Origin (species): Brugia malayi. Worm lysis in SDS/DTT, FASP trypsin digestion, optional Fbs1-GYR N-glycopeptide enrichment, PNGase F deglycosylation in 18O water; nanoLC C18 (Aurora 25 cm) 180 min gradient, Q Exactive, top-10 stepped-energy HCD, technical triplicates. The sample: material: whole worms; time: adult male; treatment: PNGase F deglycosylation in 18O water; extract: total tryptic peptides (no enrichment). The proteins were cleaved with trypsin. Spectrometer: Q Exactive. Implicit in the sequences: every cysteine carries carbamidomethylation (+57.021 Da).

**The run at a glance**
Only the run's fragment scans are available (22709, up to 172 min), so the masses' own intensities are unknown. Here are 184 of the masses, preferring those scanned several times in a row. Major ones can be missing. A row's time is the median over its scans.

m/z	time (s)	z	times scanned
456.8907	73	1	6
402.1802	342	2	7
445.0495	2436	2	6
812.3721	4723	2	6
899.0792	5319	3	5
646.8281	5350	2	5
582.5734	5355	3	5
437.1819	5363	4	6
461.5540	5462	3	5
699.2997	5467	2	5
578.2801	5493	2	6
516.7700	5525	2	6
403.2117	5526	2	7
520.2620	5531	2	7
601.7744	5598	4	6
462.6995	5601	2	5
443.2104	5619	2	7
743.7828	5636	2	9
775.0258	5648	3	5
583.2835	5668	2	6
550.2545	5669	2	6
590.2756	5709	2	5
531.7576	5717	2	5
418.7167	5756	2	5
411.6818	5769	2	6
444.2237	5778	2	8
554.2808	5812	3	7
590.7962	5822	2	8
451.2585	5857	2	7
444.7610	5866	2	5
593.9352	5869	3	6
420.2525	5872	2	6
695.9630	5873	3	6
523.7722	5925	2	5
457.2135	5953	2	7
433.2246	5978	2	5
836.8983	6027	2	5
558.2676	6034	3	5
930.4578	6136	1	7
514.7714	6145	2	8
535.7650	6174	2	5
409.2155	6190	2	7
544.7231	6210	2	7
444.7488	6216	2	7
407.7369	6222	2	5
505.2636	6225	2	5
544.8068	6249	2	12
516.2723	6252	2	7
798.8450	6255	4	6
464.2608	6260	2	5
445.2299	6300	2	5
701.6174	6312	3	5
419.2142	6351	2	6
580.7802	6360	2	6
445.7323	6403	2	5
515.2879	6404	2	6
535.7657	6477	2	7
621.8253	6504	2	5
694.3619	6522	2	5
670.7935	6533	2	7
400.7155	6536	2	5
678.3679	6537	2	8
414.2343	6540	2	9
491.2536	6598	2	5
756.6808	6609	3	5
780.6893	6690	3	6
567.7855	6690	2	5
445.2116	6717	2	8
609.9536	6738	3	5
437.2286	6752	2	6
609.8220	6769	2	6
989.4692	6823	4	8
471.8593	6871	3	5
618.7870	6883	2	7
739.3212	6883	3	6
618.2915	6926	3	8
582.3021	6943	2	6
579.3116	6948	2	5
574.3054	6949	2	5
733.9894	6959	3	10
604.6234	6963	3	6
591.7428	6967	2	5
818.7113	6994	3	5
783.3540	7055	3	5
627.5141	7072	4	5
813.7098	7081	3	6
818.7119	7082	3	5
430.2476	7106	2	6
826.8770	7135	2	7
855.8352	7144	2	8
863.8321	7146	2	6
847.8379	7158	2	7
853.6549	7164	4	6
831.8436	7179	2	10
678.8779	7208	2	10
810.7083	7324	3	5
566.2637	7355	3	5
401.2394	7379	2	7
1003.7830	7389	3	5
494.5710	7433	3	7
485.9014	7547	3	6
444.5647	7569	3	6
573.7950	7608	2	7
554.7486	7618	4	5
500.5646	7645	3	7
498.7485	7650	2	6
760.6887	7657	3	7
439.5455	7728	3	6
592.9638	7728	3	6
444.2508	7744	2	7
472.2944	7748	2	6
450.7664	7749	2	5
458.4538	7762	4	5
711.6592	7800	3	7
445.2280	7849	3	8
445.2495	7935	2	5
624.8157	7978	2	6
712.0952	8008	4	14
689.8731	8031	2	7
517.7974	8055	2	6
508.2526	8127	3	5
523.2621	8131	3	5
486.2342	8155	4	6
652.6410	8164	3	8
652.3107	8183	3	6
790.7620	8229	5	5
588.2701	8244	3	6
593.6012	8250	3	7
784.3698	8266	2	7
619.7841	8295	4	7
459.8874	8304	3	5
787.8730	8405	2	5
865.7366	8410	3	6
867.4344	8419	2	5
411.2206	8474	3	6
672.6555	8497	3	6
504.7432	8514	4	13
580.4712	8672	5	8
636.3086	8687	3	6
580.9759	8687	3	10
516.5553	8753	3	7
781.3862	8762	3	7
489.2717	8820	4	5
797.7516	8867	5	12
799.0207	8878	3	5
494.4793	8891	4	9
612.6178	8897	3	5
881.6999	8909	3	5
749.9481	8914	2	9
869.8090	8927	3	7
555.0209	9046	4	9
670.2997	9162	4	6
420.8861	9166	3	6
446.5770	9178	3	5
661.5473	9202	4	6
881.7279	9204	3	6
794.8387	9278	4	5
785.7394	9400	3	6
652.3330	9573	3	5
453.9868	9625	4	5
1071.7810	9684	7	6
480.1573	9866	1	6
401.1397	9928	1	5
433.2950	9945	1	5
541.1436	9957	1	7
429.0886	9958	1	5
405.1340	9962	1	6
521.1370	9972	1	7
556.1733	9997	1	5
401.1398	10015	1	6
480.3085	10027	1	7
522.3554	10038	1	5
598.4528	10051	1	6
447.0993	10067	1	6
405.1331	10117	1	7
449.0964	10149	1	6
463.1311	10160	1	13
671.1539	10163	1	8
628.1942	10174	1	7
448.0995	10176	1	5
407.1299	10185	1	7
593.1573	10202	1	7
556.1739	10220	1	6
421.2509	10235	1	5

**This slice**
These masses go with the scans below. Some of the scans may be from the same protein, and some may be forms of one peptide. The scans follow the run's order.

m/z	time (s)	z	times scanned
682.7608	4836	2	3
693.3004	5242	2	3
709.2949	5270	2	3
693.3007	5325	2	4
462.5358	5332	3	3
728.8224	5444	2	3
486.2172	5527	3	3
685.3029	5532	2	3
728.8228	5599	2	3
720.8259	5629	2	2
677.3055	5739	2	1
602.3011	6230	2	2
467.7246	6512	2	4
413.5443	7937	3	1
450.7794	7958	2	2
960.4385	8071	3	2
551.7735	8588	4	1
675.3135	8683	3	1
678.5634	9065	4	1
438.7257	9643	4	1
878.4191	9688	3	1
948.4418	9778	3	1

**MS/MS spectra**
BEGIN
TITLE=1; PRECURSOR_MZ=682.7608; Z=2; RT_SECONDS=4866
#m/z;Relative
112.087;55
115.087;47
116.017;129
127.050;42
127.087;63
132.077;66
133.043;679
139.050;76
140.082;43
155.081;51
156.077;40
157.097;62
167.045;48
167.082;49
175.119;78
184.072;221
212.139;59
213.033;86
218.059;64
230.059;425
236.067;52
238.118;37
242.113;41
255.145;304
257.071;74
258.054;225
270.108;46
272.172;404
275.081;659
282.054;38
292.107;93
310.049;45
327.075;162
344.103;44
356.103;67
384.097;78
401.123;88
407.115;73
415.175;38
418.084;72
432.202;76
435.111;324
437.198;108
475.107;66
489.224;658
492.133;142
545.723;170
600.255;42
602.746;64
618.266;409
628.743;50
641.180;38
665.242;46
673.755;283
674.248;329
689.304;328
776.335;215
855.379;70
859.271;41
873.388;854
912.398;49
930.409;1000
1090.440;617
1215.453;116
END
Sequence: CNCGPSAEGCPR [99%]
From: Bm2854 (Bm2854, A0A0K0J7S1)
Matched peaks: 930.41: y9, 873.39: y8, 133.04: a1, 275.08: b2, 489.22: y4, 1090.44: y10, 618.27: y5, 272.17: y2, 674.25: p-NH3++, 689.30: y6, 435.11: b3, 255.15: y2-NH3, 673.76: p-H2O++, 258.05: b2-NH3, 776.34: y7, 545.72: y10++, 492.13: b4, 437.20: y8++, 175.12: y1, 432.20: y3, 257.07: b2-H2O, 407.12: a3, 418.08: b3-NH3, 855.38: y8-H2O, 475.11: b4-NH3, 218.06: internal CG, 602.75: y11++, 127.09: internal GP-CO, 112.09: Imm-R-NH3, 155.08: internal GP, 912.40: y9-H2O, 600.26: y5-H2O, 242.11: internal GPS, 859.27: b8-NH3, 415.18: y3-NH3

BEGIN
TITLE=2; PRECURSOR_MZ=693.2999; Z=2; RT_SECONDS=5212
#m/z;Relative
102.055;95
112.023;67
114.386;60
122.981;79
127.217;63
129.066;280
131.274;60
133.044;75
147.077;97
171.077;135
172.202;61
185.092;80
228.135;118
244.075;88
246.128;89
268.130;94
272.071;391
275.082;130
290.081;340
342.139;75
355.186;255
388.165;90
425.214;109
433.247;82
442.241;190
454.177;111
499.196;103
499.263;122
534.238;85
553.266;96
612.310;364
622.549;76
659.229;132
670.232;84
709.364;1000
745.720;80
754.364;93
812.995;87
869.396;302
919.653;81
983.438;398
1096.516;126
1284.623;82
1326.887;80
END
Sequence: ECINCPP[+15.9949]GPP[+15.9949]GR [70%]
From: Bm2854 (Bm2854, A0A0K0J7S1), if the peptide is right
Matched peaks: 709.36: y7, 983.44: y9, 272.07: b2-H2O, 612.31: y6, 290.08: b2, 869.40: y8, 355.19: y7++, 442.24: y4, 171.08: internal P[+15.9949]G, 659.23: b5-H2O, 275.08: internal NC, 1096.52: y10, 499.26: y5, 228.14: internal IN, 425.21: y4-NH3, 499.20: b4-H2O, 102.06: a1, 268.13: internal PP[+15.9949]G, 388.17: internal CIN, 133.04: Imm-C(cam)

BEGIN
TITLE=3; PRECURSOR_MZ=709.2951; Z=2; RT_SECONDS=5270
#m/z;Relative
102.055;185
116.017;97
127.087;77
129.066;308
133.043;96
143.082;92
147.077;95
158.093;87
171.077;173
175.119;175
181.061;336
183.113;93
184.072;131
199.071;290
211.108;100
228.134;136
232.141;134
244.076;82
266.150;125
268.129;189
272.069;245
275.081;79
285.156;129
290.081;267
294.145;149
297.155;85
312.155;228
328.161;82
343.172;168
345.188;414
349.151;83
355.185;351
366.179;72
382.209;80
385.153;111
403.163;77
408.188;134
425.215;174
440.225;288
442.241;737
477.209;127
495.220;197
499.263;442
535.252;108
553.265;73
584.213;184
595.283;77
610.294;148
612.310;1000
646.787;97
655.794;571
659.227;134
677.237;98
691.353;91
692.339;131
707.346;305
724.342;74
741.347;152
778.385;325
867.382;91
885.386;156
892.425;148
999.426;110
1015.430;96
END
Sequence: ECINCP[+15.9949]P[+15.9949]GP[+15.9949]P[+15.9949]GR [75%]
From: Bm2854 (Bm2854, A0A0K0J7S1), if the peptide is right
Matched peaks: 345.19: y3, 440.23: y4-H2O, 290.08: b2, 272.07: b2-H2O, 102.06: a1, 175.12: y1, 741.35: y7, 659.23: b5-H2O, 232.14: y2, 385.15: b3-H2O, 677.24: b5, 1015.43: y9, 133.04: Imm-C(cam), 158.09: y1-NH3, 328.16: y3-NH3, 403.16: b3

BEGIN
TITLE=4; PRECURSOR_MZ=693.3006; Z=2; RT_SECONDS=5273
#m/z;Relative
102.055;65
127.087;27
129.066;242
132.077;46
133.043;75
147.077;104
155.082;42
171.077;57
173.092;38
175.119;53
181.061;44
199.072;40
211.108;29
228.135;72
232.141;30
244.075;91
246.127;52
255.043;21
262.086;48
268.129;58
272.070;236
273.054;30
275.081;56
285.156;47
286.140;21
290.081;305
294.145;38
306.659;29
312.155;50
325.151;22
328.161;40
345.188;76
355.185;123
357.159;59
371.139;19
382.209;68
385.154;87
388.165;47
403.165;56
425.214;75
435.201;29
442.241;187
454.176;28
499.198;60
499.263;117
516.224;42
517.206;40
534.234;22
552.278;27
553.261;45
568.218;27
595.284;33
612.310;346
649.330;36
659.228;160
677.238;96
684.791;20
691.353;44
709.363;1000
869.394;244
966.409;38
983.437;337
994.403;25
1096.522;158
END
Sequence: ECINCPP[+15.9949]GPP[+15.9949]GR [75%]
From: Bm2854 (Bm2854, A0A0K0J7S1), if the peptide is right
Matched peaks: 709.36: y7, 612.31: y6, 983.44: y9, 290.08: b2, 869.39: y8, 272.07: b2-H2O, 442.24: y4, 659.23: b5-H2O, 1096.52: y10, 355.19: y7++, 499.26: y5, 677.24: b5, 385.15: b3-H2O, 345.19: y3, 133.04: Imm-C(cam), 425.21: y4-NH3, 228.14: internal IN, 102.06: a1, 499.20: b4-H2O, 268.13: internal PP[+15.9949]G, 171.08: internal P[+15.9949]G, 275.08: internal NC, 403.17: b3, 175.12: y1, 262.09: a2, 388.17: internal CIN, 155.08: internal GP, 328.16: y3-NH3, 517.21: b4, 966.41: y9-NH3, 595.28: y6-NH3, 232.14: y2, 435.20: y8++, 306.66: y6++, 211.11: internal PP[+15.9949], 127.09: internal GP-CO, 325.15: internal GPP[+15.9949]G, 684.79: p-NH3++, 371.14: internal CPP[+15.9949]

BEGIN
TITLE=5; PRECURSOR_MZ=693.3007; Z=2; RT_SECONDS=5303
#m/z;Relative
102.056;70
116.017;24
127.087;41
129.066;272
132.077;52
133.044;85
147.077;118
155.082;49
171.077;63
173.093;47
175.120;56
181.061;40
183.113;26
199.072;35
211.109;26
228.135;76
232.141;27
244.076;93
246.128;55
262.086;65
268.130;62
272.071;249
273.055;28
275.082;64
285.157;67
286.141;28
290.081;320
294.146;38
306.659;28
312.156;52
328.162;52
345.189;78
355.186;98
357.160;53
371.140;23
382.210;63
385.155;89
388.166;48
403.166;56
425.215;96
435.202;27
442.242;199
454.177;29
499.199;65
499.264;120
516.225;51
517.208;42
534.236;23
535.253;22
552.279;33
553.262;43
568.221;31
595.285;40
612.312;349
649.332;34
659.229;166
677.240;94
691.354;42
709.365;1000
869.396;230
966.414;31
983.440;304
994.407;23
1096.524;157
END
Sequence: ECINCPP[+15.9949]GPP[+15.9949]GR [75%]
From: Bm2854 (Bm2854, A0A0K0J7S1), if the peptide is right
Matched peaks: 709.37: y7, 612.31: y6, 290.08: b2, 983.44: y9, 272.07: b2-H2O, 869.40: y8, 442.24: y4, 659.23: b5-H2O, 1096.52: y10, 499.26: y5, 355.19: y7++, 425.22: y4-NH3, 677.24: b5, 385.16: b3-H2O, 133.04: Imm-C(cam), 345.19: y3, 228.14: internal IN, 102.06: a1, 499.20: b4-H2O, 262.09: a2, 275.08: internal NC, 171.08: internal P[+15.9949]G, 268.13: internal PP[+15.9949]G, 403.17: b3, 175.12: y1, 328.16: y3-NH3, 155.08: internal GP, 388.17: internal CIN, 517.21: b4, 127.09: internal GP-CO, 595.29: y6-NH3, 966.41: y9-NH3, 306.66: y6++, 435.20: y8++, 232.14: y2, 211.11: internal PP[+15.9949], 183.11: internal PP[+15.9949]-CO, 371.14: internal CPP[+15.9949], 535.25: internal PP[+15.9949]GPP[+15.9949]G

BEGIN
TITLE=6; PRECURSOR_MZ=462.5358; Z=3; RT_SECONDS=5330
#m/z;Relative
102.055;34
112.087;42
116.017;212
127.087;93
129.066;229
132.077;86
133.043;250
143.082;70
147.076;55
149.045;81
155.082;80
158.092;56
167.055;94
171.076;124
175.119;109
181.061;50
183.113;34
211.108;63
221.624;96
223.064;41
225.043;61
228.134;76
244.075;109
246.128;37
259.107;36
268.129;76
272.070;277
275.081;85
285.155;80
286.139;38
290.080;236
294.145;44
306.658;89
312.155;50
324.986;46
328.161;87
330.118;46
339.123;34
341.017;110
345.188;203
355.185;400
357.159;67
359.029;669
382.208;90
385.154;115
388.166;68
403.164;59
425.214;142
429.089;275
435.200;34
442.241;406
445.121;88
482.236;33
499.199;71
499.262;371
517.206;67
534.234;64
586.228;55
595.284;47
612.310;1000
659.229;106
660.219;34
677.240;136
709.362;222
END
Sequence: ECINCPP[+15.9949]GPP[+15.9949]GR [75%]
From: Bm2854 (Bm2854, A0A0K0J7S1), if the peptide is right
Matched peaks: 612.31: y6, 442.24: y4, 355.19: y7++, 499.26: y5, 272.07: b2-H2O, 133.04: Imm-C(cam), 290.08: b2, 709.36: y7, 345.19: y3, 425.21: y4-NH3, 677.24: b5, 171.08: internal P[+15.9949]G, 385.15: b3-H2O, 175.12: y1, 659.23: b5-H2O, 221.62: y4++, 127.09: internal GP-CO, 306.66: y6++, 328.16: y3-NH3, 275.08: internal NC, 155.08: internal GP, 268.13: internal PP[+15.9949]G, 228.13: internal IN, 499.20: b4-H2O, 143.08: internal P[+15.9949]G-CO, 388.17: internal CIN, 517.21: b4, 211.11: internal PP[+15.9949], 403.16: b3, 158.09: y1-NH3, 595.28: y6-NH3, 112.09: Imm-R-NH3, 102.06: a1, 183.11: internal PP[+15.9949]-CO, 435.20: y8++, 482.24: y5-NH3

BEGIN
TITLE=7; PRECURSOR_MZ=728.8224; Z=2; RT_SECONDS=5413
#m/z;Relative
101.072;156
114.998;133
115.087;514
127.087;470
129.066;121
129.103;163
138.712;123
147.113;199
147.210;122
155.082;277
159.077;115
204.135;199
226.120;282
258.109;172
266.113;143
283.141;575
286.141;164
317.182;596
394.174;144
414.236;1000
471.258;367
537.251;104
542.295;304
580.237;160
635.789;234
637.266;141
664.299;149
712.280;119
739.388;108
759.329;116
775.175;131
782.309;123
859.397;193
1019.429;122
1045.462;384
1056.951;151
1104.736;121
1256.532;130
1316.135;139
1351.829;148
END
Sequence: EGPQGEMGEAGPP[+15.9949]GK [75%]
From: Bm2854 (Bm2854, A0A0K0J7S1), if the peptide is right
Matched peaks: 414.24: y4, 317.18: y3, 283.14: internal GPQ, 127.09: internal GP-CO, 1045.46: y11, 471.26: y5, 542.30: y6, 226.12: internal PQ, 155.08: internal GP, 635.79: y13++, 204.14: y2, 147.11: y1, 859.40: y9, 258.11: internal GEA, 129.10: y1-H2O, 580.24: b6-H2O, 101.07: Imm-Q, 664.30: y14++, 394.17: b4-H2O, 266.11: b3-H2O, 129.07: internal AG, 159.08: a2

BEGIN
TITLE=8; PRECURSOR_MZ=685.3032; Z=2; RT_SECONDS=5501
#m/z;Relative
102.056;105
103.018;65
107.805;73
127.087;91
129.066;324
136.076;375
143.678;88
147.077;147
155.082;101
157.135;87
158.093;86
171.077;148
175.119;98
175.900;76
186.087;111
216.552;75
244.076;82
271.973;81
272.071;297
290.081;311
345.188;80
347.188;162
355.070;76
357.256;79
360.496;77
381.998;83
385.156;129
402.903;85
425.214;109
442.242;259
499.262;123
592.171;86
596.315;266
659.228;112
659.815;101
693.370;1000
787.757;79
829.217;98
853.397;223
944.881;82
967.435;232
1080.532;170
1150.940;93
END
Sequence: ECINCPPGPP[+15.9949]GR [75%]
From: Bm2854 (Bm2854, A0A0K0J7S1), if the peptide is right
Matched peaks: 693.37: y7, 290.08: b2, 272.07: b2-H2O, 596.32: y6, 442.24: y4, 967.44: y9, 853.40: y8, 1080.53: y10, 347.19: y7++, 171.08: internal P[+15.9949]G, 385.16: b3-H2O, 499.26: y5, 659.23: b5-H2O, 425.21: y4-NH3, 102.06: a1, 155.08: internal PG, 175.12: y1, 127.09: internal PG-CO, 158.09: y1-NH3, 345.19: y3

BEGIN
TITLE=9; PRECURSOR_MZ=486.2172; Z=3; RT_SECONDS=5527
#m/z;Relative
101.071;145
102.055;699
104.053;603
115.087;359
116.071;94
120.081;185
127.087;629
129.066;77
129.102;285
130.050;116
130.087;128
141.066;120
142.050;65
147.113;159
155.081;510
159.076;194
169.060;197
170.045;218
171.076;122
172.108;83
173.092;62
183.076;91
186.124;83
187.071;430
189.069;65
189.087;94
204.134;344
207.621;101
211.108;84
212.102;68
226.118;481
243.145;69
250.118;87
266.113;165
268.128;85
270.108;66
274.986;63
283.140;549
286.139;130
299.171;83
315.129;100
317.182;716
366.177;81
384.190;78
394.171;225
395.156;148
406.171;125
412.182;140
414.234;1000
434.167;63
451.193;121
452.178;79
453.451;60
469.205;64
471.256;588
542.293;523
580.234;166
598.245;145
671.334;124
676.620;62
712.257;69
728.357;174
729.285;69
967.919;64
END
Sequence: EGPQGEMGEAGPP[+15.9949]GK [75%]
From: Bm2854 (Bm2854, A0A0K0J7S1), if the peptide is right
Matched peaks: 414.23: y4, 317.18: y3, 102.06: a1, 127.09: internal GP-CO, 104.05: Imm-M, 471.26: y5, 283.14: internal GPQ, 542.29: y6, 155.08: internal GP, 226.12: internal PQ, 187.07: b2, 204.13: y2, 129.10: y1-H2O, 394.17: b4-H2O, 169.06: b2-H2O, 159.08: a2, 728.36: y8, 580.23: b6-H2O, 266.11: b3-H2O, 147.11: y1, 395.16: b4-NH3, 101.07: Imm-Q, 598.25: b6, 412.18: b4, 130.09: y1-NH3, 671.33: y7, 171.08: internal P[+15.9949]G, 451.19: b5-H2O, 207.62: y4++, 315.13: internal QGE, 268.13: internal GPP[+15.9949], 211.11: internal PP[+15.9949], 186.12: y2-H2O, 299.17: y3-H2O, 452.18: b5-NH3, 384.19: a4, 129.07: internal AG, 729.29: b7, 712.26: b7-NH3, 189.07: internal MG, 469.21: b5

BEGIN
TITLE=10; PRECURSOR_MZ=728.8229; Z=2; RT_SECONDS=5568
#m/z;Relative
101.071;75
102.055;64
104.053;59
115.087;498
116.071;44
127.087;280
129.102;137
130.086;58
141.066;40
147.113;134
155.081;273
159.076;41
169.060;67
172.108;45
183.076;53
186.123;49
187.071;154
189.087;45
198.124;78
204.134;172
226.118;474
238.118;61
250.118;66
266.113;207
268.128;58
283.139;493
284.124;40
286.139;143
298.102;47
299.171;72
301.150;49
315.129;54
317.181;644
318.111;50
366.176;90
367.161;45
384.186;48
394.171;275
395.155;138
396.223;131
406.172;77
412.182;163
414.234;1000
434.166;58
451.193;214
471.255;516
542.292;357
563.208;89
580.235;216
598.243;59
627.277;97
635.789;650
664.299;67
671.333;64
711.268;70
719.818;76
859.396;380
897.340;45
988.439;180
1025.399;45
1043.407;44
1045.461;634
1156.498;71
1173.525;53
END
Sequence: EGPQGEMGEAGPP[+15.9949]GK [99%]
From: Bm2854 (Bm2854, A0A0K0J7S1)
Matched peaks: 414.23: y4, 635.79: y13++, 317.18: y3, 1045.46: y11, 471.26: y5, 283.14: internal GPQ, 226.12: internal PQ, 859.40: y9, 542.29: y6, 127.09: internal GP-CO, 394.17: b4-H2O, 155.08: internal GP, 580.24: b6-H2O, 451.19: b5-H2O, 266.11: b3-H2O, 988.44: y10, 204.13: y2, 412.18: b4, 187.07: b2, 395.16: b4-NH3, 129.10: y1-H2O, 147.11: y1, 396.22: y4-H2O, 627.28: y13-NH3++, 198.12: internal PQ-CO, 719.82: p-H2O++, 101.07: Imm-Q, 299.17: y3-H2O, 1156.50: y12-NH3, 169.06: b2-H2O, 664.30: y14++, 102.06: a1, 671.33: y7, 598.24: b6, 104.05: Imm-M, 130.09: y1-NH3, 268.13: internal GPP[+15.9949], 315.13: internal QGE, 1173.53: y12, 318.11: internal GEM, 186.12: y2-H2O, 384.19: a4, 1025.40: b11-H2O, 897.34: b9-H2O, 1043.41: b11, 159.08: a2, 284.12: b3

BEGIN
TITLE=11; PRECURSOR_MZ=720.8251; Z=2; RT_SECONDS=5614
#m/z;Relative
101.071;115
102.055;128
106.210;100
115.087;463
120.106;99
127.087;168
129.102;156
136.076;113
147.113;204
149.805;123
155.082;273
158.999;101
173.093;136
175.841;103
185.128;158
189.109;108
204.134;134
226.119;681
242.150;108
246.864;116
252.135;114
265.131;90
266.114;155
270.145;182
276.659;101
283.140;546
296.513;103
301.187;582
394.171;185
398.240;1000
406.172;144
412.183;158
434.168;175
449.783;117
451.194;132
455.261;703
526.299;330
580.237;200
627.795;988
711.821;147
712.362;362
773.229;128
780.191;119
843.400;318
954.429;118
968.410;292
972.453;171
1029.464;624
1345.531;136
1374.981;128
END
Against scan 10, the neutral mass is about 16.00 Da lighter. Shared peaks include scan 10's b4, y1 and y2. Shifted by that mass: scan 10's y3 to 301.19, y4 to 398.24, y5 to 455.26, y6 to 526.30, y9 to 843.40.
Sequence: EGPQGEMGEAGPPGK [99%]
From: Bm2854 (Bm2854, A0A0K0J7S1)
Matched peaks: 398.24: y4, 627.80: y13++, 455.26: y5, 226.12: internal PQ, 1029.46: y11, 301.19: y3, 283.14: internal GPQ, 712.36: y8, 526.30: y6, 843.40: y9, 155.08: internal GP, 147.11: y1, 580.24: b6-H2O, 394.17: b4-H2O, 972.45: y10, 127.09: internal GP-CO, 412.18: b4, 129.10: y1-H2O, 266.11: b3-H2O, 711.82: p-H2O++, 204.13: y2, 451.19: b5-H2O, 102.06: a1, 954.43: y10-H2O, 101.07: Imm-Q, 252.14: internal GPP

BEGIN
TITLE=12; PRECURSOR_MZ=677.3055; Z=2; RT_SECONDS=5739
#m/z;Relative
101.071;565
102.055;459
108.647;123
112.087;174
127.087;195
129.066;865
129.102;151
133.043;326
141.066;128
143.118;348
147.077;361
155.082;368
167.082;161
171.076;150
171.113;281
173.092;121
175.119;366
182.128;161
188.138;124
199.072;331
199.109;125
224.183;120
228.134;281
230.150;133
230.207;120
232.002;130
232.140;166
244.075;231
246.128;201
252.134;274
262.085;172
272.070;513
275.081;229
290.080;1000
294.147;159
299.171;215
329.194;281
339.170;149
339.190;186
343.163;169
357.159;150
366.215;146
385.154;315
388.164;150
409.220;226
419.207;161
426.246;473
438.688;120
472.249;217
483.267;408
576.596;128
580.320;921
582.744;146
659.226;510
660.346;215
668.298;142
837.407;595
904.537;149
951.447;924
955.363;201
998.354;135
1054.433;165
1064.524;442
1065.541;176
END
Sequence: ECINCPPGPPGR [99%]
From: Bm2854 (Bm2854, A0A0K0J7S1)
Matched peaks: 290.08: b2, 951.45: y9, 580.32: y6, 837.41: y8, 272.07: b2-H2O, 659.23: b5-H2O, 426.25: y4, 102.06: a1, 1064.52: y10, 483.27: y5, 155.08: internal PG, 175.12: y1, 133.04: Imm-C(cam), 385.15: b3-H2O, 228.13: internal IN, 329.19: y3, 252.13: internal PPG, 275.08: internal NC, 409.22: y4-NH3, 660.35: y7-NH3, 127.09: internal PG-CO, 339.19: y7++, 112.09: Imm-R-NH3, 262.09: a2, 232.14: y2, 419.21: y8++, 388.16: internal CIN, 668.30: p-H2O++

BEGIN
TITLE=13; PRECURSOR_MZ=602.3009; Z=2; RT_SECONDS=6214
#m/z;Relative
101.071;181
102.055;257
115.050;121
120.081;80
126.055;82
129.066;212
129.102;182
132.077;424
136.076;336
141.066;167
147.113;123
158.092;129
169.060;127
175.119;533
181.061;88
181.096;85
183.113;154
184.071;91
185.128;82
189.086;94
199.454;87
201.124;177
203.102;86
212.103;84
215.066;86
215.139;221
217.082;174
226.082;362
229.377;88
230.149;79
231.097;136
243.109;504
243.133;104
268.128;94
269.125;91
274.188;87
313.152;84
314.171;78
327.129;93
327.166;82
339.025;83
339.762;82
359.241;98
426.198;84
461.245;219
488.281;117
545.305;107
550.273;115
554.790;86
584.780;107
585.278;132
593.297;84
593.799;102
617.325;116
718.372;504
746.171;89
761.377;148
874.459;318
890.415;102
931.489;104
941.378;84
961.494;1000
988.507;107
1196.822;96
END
Sequence: NQSGVTEEALR [99%]
From: BMA-SPC-1 (Bma-spc-1, A0A0H5S2L4)
Matched peaks: 961.49: y9, 175.12: y1, 243.11: b2, 718.37: y6, 226.08: b2-NH3, 874.46: y8, 102.06: Imm-E, 101.07: Imm-Q, 158.09: y1-NH3, 488.28: y4, 617.33: y5, 593.80: p-H2O++ isotope, 359.24: y3, 593.30: p-H2O++, 314.17: internal EAL

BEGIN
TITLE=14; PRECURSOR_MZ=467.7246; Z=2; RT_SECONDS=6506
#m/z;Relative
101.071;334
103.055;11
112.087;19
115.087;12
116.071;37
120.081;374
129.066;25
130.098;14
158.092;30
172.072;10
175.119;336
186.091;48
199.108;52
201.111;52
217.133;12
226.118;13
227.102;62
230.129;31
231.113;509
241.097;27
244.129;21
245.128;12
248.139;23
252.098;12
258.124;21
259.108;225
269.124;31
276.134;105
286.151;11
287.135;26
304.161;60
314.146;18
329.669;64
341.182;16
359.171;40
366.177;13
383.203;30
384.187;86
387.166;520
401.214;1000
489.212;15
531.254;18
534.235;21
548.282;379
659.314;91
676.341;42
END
Sequence: [-17.0265]-QFQFPER [99%]
From: Bm2854 (Bm2854, A0A0K0J7S1)
Matched peaks: 401.21: y3, 387.17: b3, 231.11: a2, 548.28: y4, 120.08: Imm-F, 175.12: y1, 101.07: Imm-Q, 259.11: b2, 276.13: internal FQ, 659.31: y5-NH3, 384.19: y3-NH3, 329.67: y5-H2O++, 227.10: internal PE, 304.16: y2, 199.11: internal PE-CO, 676.34: y5, 359.17: a3, 158.09: y1-NH3, 383.20: y3-H2O, 241.10: b2-H2O, 287.14: y2-NH3, 248.14: internal FQ-CO, 534.24: b4, 112.09: Imm-R-NH3, 531.25: y4-NH3, 245.13: internal FP, 217.13: internal FP-CO, 286.15: y2-H2O

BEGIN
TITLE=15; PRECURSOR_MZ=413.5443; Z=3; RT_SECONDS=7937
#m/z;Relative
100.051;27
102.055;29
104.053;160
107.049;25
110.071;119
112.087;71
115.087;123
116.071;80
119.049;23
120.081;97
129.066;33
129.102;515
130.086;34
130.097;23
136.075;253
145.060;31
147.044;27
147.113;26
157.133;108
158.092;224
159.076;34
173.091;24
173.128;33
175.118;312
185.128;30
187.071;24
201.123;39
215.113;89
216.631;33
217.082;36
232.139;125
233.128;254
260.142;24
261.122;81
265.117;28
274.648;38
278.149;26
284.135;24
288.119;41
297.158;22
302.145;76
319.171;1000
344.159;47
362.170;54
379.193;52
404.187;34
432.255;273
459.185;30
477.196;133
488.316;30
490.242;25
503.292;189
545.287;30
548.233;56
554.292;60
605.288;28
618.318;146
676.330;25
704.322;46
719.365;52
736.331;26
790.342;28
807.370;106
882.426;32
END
Sequence: MKPYTDAISGR [99%]
From: BMA-SPC-1 (Bma-spc-1, A0A0H5S2L4)
Matched peaks: 319.17: y3, 175.12: y1, 432.26: y4, 233.13: internal PY-CO, 136.08: Imm-Y, 158.09: y1-NH3, 503.29: y5, 104.05: Imm-M, 618.32: y6, 477.20: internal PYTD, 232.14: y2, 157.13: internal AI-CO, 807.37: b7, 215.11: y2-NH3, 261.12: internal PY, 302.15: y3-NH3, 112.09: Imm-R-NH3, 554.29: y10++, 548.23: internal PYTDA, 362.17: internal PYT, 719.37: y7, 344.16: internal PYT-H2O, 288.12: internal TDA, 201.12: internal IS, 217.08: internal TD, 404.19: b7++, 159.08: internal DA-CO, 173.13: internal IS-CO, 216.63: y4++, 882.43: y8, 145.06: internal SG, 545.29: y10-H2O++, 185.13: internal AI, 790.34: b7-NH3, 265.12: internal YT, 736.33: b6, 490.24: y9++, 260.14: b2, 187.07: internal DA

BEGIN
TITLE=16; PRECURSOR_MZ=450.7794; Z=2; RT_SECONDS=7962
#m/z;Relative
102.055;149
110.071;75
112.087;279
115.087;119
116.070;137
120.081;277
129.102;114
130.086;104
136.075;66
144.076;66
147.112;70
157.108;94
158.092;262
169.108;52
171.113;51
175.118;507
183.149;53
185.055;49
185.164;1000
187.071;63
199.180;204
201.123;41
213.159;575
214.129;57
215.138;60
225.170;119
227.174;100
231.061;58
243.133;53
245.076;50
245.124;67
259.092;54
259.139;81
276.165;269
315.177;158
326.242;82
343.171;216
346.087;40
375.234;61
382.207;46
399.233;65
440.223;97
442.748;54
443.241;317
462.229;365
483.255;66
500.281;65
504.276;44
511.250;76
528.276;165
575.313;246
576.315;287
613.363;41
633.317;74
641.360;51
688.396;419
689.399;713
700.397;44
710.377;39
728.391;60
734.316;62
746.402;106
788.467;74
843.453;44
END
Sequence: LVLLGETR [99%]
From: BMA-SPC-1 (Bma-spc-1, A0A0H5S2L4)
Matched peaks: 185.16: a2, 213.16: b2, 175.12: y1, 688.40: y6, 462.23: y4, 112.09: Imm-R-NH3, 276.17: y2, 158.09: y1-NH3, 575.31: y5, 102.06: Imm-E, 157.11: y1-H2O, 326.24: b3, 259.14: y2-NH3
Likely co-fragmented peptide: RLEELSR (2+, m/z 451.76): 375.23: y3, 399.23: b3, 504.28: y4, 528.28: b4, 633.32: y5, 641.36: b5, 728.39: b6, 746.40: y6

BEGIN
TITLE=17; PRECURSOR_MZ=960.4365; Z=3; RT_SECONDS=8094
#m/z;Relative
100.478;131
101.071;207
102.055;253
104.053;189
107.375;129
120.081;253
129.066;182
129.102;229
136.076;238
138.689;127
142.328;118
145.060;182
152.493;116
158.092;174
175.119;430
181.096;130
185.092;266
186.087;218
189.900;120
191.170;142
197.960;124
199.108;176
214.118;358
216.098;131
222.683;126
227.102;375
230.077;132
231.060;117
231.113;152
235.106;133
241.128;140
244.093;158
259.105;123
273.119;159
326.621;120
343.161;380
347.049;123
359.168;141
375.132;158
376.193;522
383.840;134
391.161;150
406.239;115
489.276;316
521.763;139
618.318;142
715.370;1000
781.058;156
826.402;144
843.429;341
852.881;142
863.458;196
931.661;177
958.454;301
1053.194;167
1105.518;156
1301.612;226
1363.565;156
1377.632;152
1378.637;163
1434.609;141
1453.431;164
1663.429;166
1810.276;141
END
Sequence: VNEMNMQADNLLESGQFDQPEISNR [90%]
From: BMA-SPC-1 (Bma-spc-1, A0A0H5S2L4)
Matched peaks: 715.37: y6, 376.19: y3, 175.12: y1, 343.16: b3, 214.12: b2, 843.43: y7, 489.28: y4, 958.45: y8, 102.06: Imm-E, 120.08: Imm-F, 101.07: Imm-Q, 104.05: Imm-M, 158.09: y1-NH3, 1378.64: y12 isotope, 273.12: internal SGQ, 375.13: internal NEM, 1105.52: y9, 1377.63: y12, 391.16: internal QFD, 826.40: y7-NH3, 618.32: y5, 359.17: y3-NH3

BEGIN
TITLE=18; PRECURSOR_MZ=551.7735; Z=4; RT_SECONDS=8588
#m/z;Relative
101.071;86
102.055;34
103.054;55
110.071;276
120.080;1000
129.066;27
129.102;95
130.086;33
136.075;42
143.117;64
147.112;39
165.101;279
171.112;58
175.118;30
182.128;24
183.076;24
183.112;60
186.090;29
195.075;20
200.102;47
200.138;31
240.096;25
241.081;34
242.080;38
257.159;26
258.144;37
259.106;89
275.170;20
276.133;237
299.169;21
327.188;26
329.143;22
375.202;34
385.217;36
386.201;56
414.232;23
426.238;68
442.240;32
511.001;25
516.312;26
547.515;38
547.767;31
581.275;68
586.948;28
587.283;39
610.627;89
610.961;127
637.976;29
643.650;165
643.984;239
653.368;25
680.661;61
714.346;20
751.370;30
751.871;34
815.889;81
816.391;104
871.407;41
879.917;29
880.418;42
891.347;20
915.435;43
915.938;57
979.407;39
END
Sequence: FQVAQEESYRDPTHIQQK [99%]
From: BMA-SPC-1 (Bma-spc-1, A0A0H5S2L4)
Matched peaks: 120.08: Imm-F, 110.07: Imm-H, 643.98: y16+++ isotope, 276.13: b2, 643.65: y16+++, 610.96: y15+++ isotope, 816.39: y13++ isotope, 129.10: y1-H2O, 259.11: b2-NH3, 610.63: y15+++, 101.07: Imm-Q, 815.89: y13++, 426.24: y7++, 143.12: internal VA-CO, 171.11: internal VA, 915.94: y15++ isotope, 386.20: y3-NH3, 200.10: internal AQ, 915.44: y15++, 880.42: y14++ isotope, 136.08: Imm-Y, 871.41: y14-NH3++, 147.11: y1, 587.28: y14+++ isotope, 547.52: p-NH3++++, 258.14: y2-NH3, 385.22: y3-H2O, 375.20: b3, 102.06: Imm-E, 751.87: y12++ isotope, 130.09: y1-NH3, 547.77: p-NH3++++ isotope, 751.37: y12++, 879.92: y14++, 586.95: y14+++, 516.31: y4, 327.19: y5++, 257.16: y2-H2O, 653.37: y5, 329.14: internal AQE, 299.17: internal QVA, 275.17: y2

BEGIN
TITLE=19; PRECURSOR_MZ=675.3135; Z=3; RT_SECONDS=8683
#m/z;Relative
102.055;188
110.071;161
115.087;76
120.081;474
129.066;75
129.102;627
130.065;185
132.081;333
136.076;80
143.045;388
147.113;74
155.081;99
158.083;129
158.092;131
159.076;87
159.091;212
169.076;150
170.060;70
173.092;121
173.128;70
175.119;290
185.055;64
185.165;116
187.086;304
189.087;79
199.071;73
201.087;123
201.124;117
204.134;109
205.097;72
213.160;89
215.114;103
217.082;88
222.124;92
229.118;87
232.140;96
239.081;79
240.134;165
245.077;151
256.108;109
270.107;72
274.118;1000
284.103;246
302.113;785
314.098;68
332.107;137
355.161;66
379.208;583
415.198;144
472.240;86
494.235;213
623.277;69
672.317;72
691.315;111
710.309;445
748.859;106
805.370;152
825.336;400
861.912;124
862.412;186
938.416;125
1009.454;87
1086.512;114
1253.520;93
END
Sequence: DWIVEKDEALDSEDFGR [99%]
From: BMA-SPC-1 (Bma-spc-1, A0A0H5S2L4)
Matched peaks: 274.12: a2, 302.11: b2, 379.21: y3, 120.08: Imm-F, 710.31: y6, 825.34: y7, 175.12: y1, 284.10: b2-H2O, 494.24: y4, 159.09: Imm-W, 102.06: Imm-E, 862.41: y15++ isotope, 805.37: y14++, 245.08: internal DE, 415.20: b3, 332.11: internal DSE, 158.09: y1-NH3, 938.42: y8, 861.91: y15++, 201.09: internal EA, 173.09: internal EA-CO, 201.12: internal VE-CO, 185.17: internal IV-CO, 1086.51: b9, 691.32: y12++, 215.11: y2-NH3, 232.14: y2, 1253.52: y11, 213.16: internal IV, 217.08: internal SE, 229.12: internal VE, 1009.45: y9, 472.24: internal VEKD, 189.09: internal SE-CO, 199.07: internal SE-H2O, 205.10: internal FG, 623.28: y5, 314.10: internal DSE-H2O

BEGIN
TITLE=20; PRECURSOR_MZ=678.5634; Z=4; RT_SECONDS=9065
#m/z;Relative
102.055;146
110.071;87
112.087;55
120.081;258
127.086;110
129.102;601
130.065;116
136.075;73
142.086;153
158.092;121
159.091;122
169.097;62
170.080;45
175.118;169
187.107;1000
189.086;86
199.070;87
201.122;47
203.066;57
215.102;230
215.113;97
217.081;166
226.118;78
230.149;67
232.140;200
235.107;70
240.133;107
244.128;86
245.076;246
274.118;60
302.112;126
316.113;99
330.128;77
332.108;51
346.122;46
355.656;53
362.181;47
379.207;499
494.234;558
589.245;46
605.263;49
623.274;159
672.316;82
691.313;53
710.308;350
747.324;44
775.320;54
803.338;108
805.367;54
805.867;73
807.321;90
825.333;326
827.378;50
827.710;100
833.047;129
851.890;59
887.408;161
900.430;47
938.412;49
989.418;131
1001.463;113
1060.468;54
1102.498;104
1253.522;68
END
Compared with scan 19, this peptide measures about 687.31 Da heavier. Recurring here: scan 19's y4, y5, y6, y7, y8, y11, y12++ and y14++. Moved by the same mass: that scan's b2 to 989.42 (b8 here), b3 to 1102.50 (b9 here).
Sequence: DVDETKDWIVEKDEALDSEDFGR [99%]
From: BMA-SPC-1 (Bma-spc-1, A0A0H5S2L4)
Matched peaks: 187.11: a2, 494.23: y4, 379.21: y3, 710.31: y6, 825.33: y7, 120.08: Imm-F, 245.08: internal DE, 215.10: b2, 232.14: y2, 175.12: y1, 217.08: internal SE, 887.41: b15++, 623.27: y5, 102.06: Imm-E, 989.42: b8, 833.05: y21+++, 302.11: internal DW, 159.09: Imm-W, 158.09: y1-NH3, 1001.46: b17++, 803.34: b7, 1102.50: b9, 316.11: internal DEA, 215.11: y2-NH3, 807.32: y7-H2O, 199.07: internal SE-H2O, 189.09: internal SE-CO, 244.13: internal KD, 330.13: b3, 805.87: y14++ isotope, 1253.52: y11, 230.15: internal TK, 274.12: internal DW-CO, 851.89: b14++, 203.07: internal DS, 112.09: Imm-R-NH3, 805.37: y14++, 355.66: y6++, 691.31: y12++, 332.11: internal DSE, 938.41: y8, 605.26: y5-H2O, 362.18: y3-NH3, 346.12: internal DET, 747.32: y13-NH3++

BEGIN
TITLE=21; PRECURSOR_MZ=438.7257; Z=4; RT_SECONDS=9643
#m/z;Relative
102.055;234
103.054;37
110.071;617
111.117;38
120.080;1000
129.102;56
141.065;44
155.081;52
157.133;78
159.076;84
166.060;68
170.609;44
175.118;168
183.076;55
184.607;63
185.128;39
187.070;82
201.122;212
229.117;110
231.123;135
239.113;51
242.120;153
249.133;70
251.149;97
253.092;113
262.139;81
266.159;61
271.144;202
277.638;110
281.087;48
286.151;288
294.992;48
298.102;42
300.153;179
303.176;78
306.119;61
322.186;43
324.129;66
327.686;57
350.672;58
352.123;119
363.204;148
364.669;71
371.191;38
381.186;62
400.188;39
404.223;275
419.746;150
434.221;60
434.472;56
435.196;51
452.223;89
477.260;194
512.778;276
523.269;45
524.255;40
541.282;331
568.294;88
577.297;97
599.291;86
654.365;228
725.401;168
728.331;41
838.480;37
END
Sequence: KHDAFEADLALHTQR [99%]
From: BMA-SPC-1 (Bma-spc-1, A0A0H5S2L4)
Matched peaks: 120.08: Imm-F, 110.07: Imm-H, 541.28: y4, 286.15: y2-NH3, 512.78: y9++, 404.22: y3, 102.06: Imm-E, 654.37: y5, 201.12: internal DL-CO, 271.14: y4++, 477.26: y8++, 300.15: internal ADL, 725.40: y6, 175.12: y1, 419.75: y7++, 363.20: y6++, 253.09: internal HD, 229.12: internal DL, 577.30: y10++, 251.15: internal LH, 452.22: b4, 568.29: y10-H2O++, 599.29: b5, 159.08: internal DA-CO, 187.07: internal DA, 262.14: y4-H2O++, 303.18: y2, 157.13: internal LA-CO, 364.67: b6++, 249.13: b2-NH3, 324.13: internal HDA, 381.19: b3, 266.16: b2, 434.22: y11+++, 327.69: y5++, 434.47: p-NH3++++, 239.11: internal HT, 435.20: b4-NH3, 523.27: y4-H2O, 322.19: internal ALH, 728.33: b6, 524.26: y4-NH3, 400.19: b7++, 185.13: internal LA, 371.19: internal ADLA, 838.48: y7

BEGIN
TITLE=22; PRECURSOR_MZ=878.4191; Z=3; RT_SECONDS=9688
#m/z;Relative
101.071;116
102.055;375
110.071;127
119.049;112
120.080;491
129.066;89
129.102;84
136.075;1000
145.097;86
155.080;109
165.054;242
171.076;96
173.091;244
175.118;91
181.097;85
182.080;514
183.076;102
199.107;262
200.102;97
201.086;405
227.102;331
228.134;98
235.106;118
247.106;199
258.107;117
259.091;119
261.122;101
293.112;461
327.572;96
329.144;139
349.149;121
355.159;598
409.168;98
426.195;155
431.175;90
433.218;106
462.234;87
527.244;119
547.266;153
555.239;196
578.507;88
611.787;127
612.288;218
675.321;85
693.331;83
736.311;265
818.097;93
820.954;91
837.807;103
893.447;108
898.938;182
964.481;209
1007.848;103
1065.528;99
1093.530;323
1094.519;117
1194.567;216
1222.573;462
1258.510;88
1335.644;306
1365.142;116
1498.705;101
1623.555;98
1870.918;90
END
Sequence: EFRPYVTAEELYANLTPEQAEY [99%]
From: BMA-SPC-1 (Bma-spc-1, A0A0H5S2L4)
Matched peaks: 136.08: Imm-Y, 355.16: internal PEQ, 182.08: y1, 120.08: Imm-F, 1222.57: b10, 293.11: y2-H2O, 201.09: internal AE, 102.06: a1, 227.10: internal PE, 1093.53: b9, 1335.64: b11, 736.31: y6, 199.11: internal TP, 173.09: internal TA, 1194.57: a10, 964.48: b8, 555.24: internal PEQAE, 898.94: b15++, 426.20: internal PEQA, 547.27: b9++, 329.14: internal EQA, 611.79: b10++, 349.15: internal YAN, 259.09: internal EE, 235.11: internal YA, 258.11: internal EQ, 101.07: Imm-Q, 155.08: internal TA-H2O, 893.45: b7, 433.22: b3, 183.08: internal AE-H2O, 261.12: internal PY, 1498.71: b12, 1065.53: a9, 228.13: internal NL, 200.10: internal QA, 431.18: internal TAEE, 462.23: internal LYAN, 145.10: internal TA-CO, 181.10: internal TP-H2O, 675.32: b5-H2O, 693.33: b5

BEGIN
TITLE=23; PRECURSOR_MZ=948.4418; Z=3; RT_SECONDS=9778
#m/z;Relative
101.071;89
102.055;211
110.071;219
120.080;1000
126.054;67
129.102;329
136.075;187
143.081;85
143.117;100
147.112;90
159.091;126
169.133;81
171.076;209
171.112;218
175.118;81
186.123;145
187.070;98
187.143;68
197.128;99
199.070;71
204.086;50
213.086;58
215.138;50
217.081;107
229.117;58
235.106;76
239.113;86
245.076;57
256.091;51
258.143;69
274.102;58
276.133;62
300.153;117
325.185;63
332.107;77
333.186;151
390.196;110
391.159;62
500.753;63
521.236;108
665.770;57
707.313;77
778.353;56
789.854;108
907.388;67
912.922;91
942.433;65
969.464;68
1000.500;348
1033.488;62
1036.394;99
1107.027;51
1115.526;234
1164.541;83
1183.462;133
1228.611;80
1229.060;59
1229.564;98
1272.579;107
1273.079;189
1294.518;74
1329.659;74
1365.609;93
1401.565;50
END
Sequence: LGESEDFQIFVGKVEEEEAWMNEK [99%]
From: BMA-SPC-1 (Bma-spc-1, A0A0H5S2L4)
Matched peaks: 120.08: Imm-F, 129.10: y1-H2O, 171.11: b2, 102.06: Imm-E, 1273.08: y21++ isotope, 159.09: Imm-W, 300.15: b3, 390.20: y3, 789.85: y13++, 521.24: y4, 1272.58: y21++, 143.12: a2, 1229.56: y20++ isotope, 1365.61: y23++, 912.92: y15++, 147.11: y1, 101.07: Imm-Q, 1164.54: y19++, 332.11: internal SED, 707.31: y5, 1294.52: y10, 258.14: y2-H2O, 969.46: y16++, 907.39: y7, 942.43: p-H2O+++, 391.16: internal DFQ, 1229.06: y20++, 274.10: internal GES, 778.35: y6, 256.09: internal GES-H2O, 1107.03: y18++

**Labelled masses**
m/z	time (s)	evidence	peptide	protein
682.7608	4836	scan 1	CNCGPSAEGCPR	Bm2854 (A0A0K0J7S1)
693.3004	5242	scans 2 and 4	ECINCPP[+15.9949]GPP[+15.9949]GR (uncertain)	Bm2854 (A0A0K0J7S1), if the peptide is right
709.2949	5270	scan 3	ECINCP[+15.9949]P[+15.9949]GP[+15.9949]P[+15.9949]GR (uncertain)	Bm2854 (A0A0K0J7S1), if the peptide is right
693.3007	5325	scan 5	ECINCPP[+15.9949]GPP[+15.9949]GR (uncertain)	Bm2854 (A0A0K0J7S1), if the peptide is right
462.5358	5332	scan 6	ECINCPP[+15.9949]GPP[+15.9949]GR (uncertain)	Bm2854 (A0A0K0J7S1), if the peptide is right
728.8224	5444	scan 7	EGPQGEMGEAGPP[+15.9949]GK (uncertain)	Bm2854 (A0A0K0J7S1), if the peptide is right
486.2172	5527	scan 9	EGPQGEMGEAGPP[+15.9949]GK (uncertain)	Bm2854 (A0A0K0J7S1), if the peptide is right
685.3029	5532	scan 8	ECINCPPGPP[+15.9949]GR (uncertain)	Bm2854 (A0A0K0J7S1), if the peptide is right
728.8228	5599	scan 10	EGPQGEMGEAGPP[+15.9949]GK	Bm2854 (A0A0K0J7S1)
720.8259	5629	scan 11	EGPQGEMGEAGPPGK	Bm2854 (A0A0K0J7S1)
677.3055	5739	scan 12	ECINCPPGPPGR	Bm2854 (A0A0K0J7S1)
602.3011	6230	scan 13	NQSGVTEEALR	Bma-spc-1
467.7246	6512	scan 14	[-17.0265]-QFQFPER	Bm2854 (A0A0K0J7S1)
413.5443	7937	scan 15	MKPYTDAISGR	Bma-spc-1
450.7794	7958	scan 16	LVLLGETR	Bma-spc-1
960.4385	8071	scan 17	VNEMNMQADNLLESGQFDQPEISNR	Bma-spc-1
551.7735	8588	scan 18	FQVAQEESYRDPTHIQQK	Bma-spc-1
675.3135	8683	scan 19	DWIVEKDEALDSEDFGR	Bma-spc-1
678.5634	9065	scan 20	DVDETKDWIVEKDEALDSEDFGR	Bma-spc-1
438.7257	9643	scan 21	KHDAFEADLALHTQR	Bma-spc-1
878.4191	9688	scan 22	EFRPYVTAEELYANLTPEQAEY	Bma-spc-1
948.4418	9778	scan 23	LGESEDFQIFVGKVEEEEAWMNEK	Bma-spc-1

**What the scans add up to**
- Scans 1, 10, 11, 12 and 14: 4 peptides of Bm2854 (Bm2854, A0A0K0J7S1). These scans cover residues 84-102 and 141-167 of its 300 residues. Scans 2, 3, 4, 5, 6, 7, 8 and 9 may belong here too.
- Scans 13, 15, 16, 17, 18, 19, 20, 21, 22 and 23: 10 peptides of BMA-SPC-1 (Bma-spc-1, A0A0H5S2L4). These scans cover residues 1071-1078, 1201-1223, 1528-1545, 1671-1695, 1823-1846, 1868-1882, 2267-2277, 2370-2391 and 2396-2406 of its 2424 residues.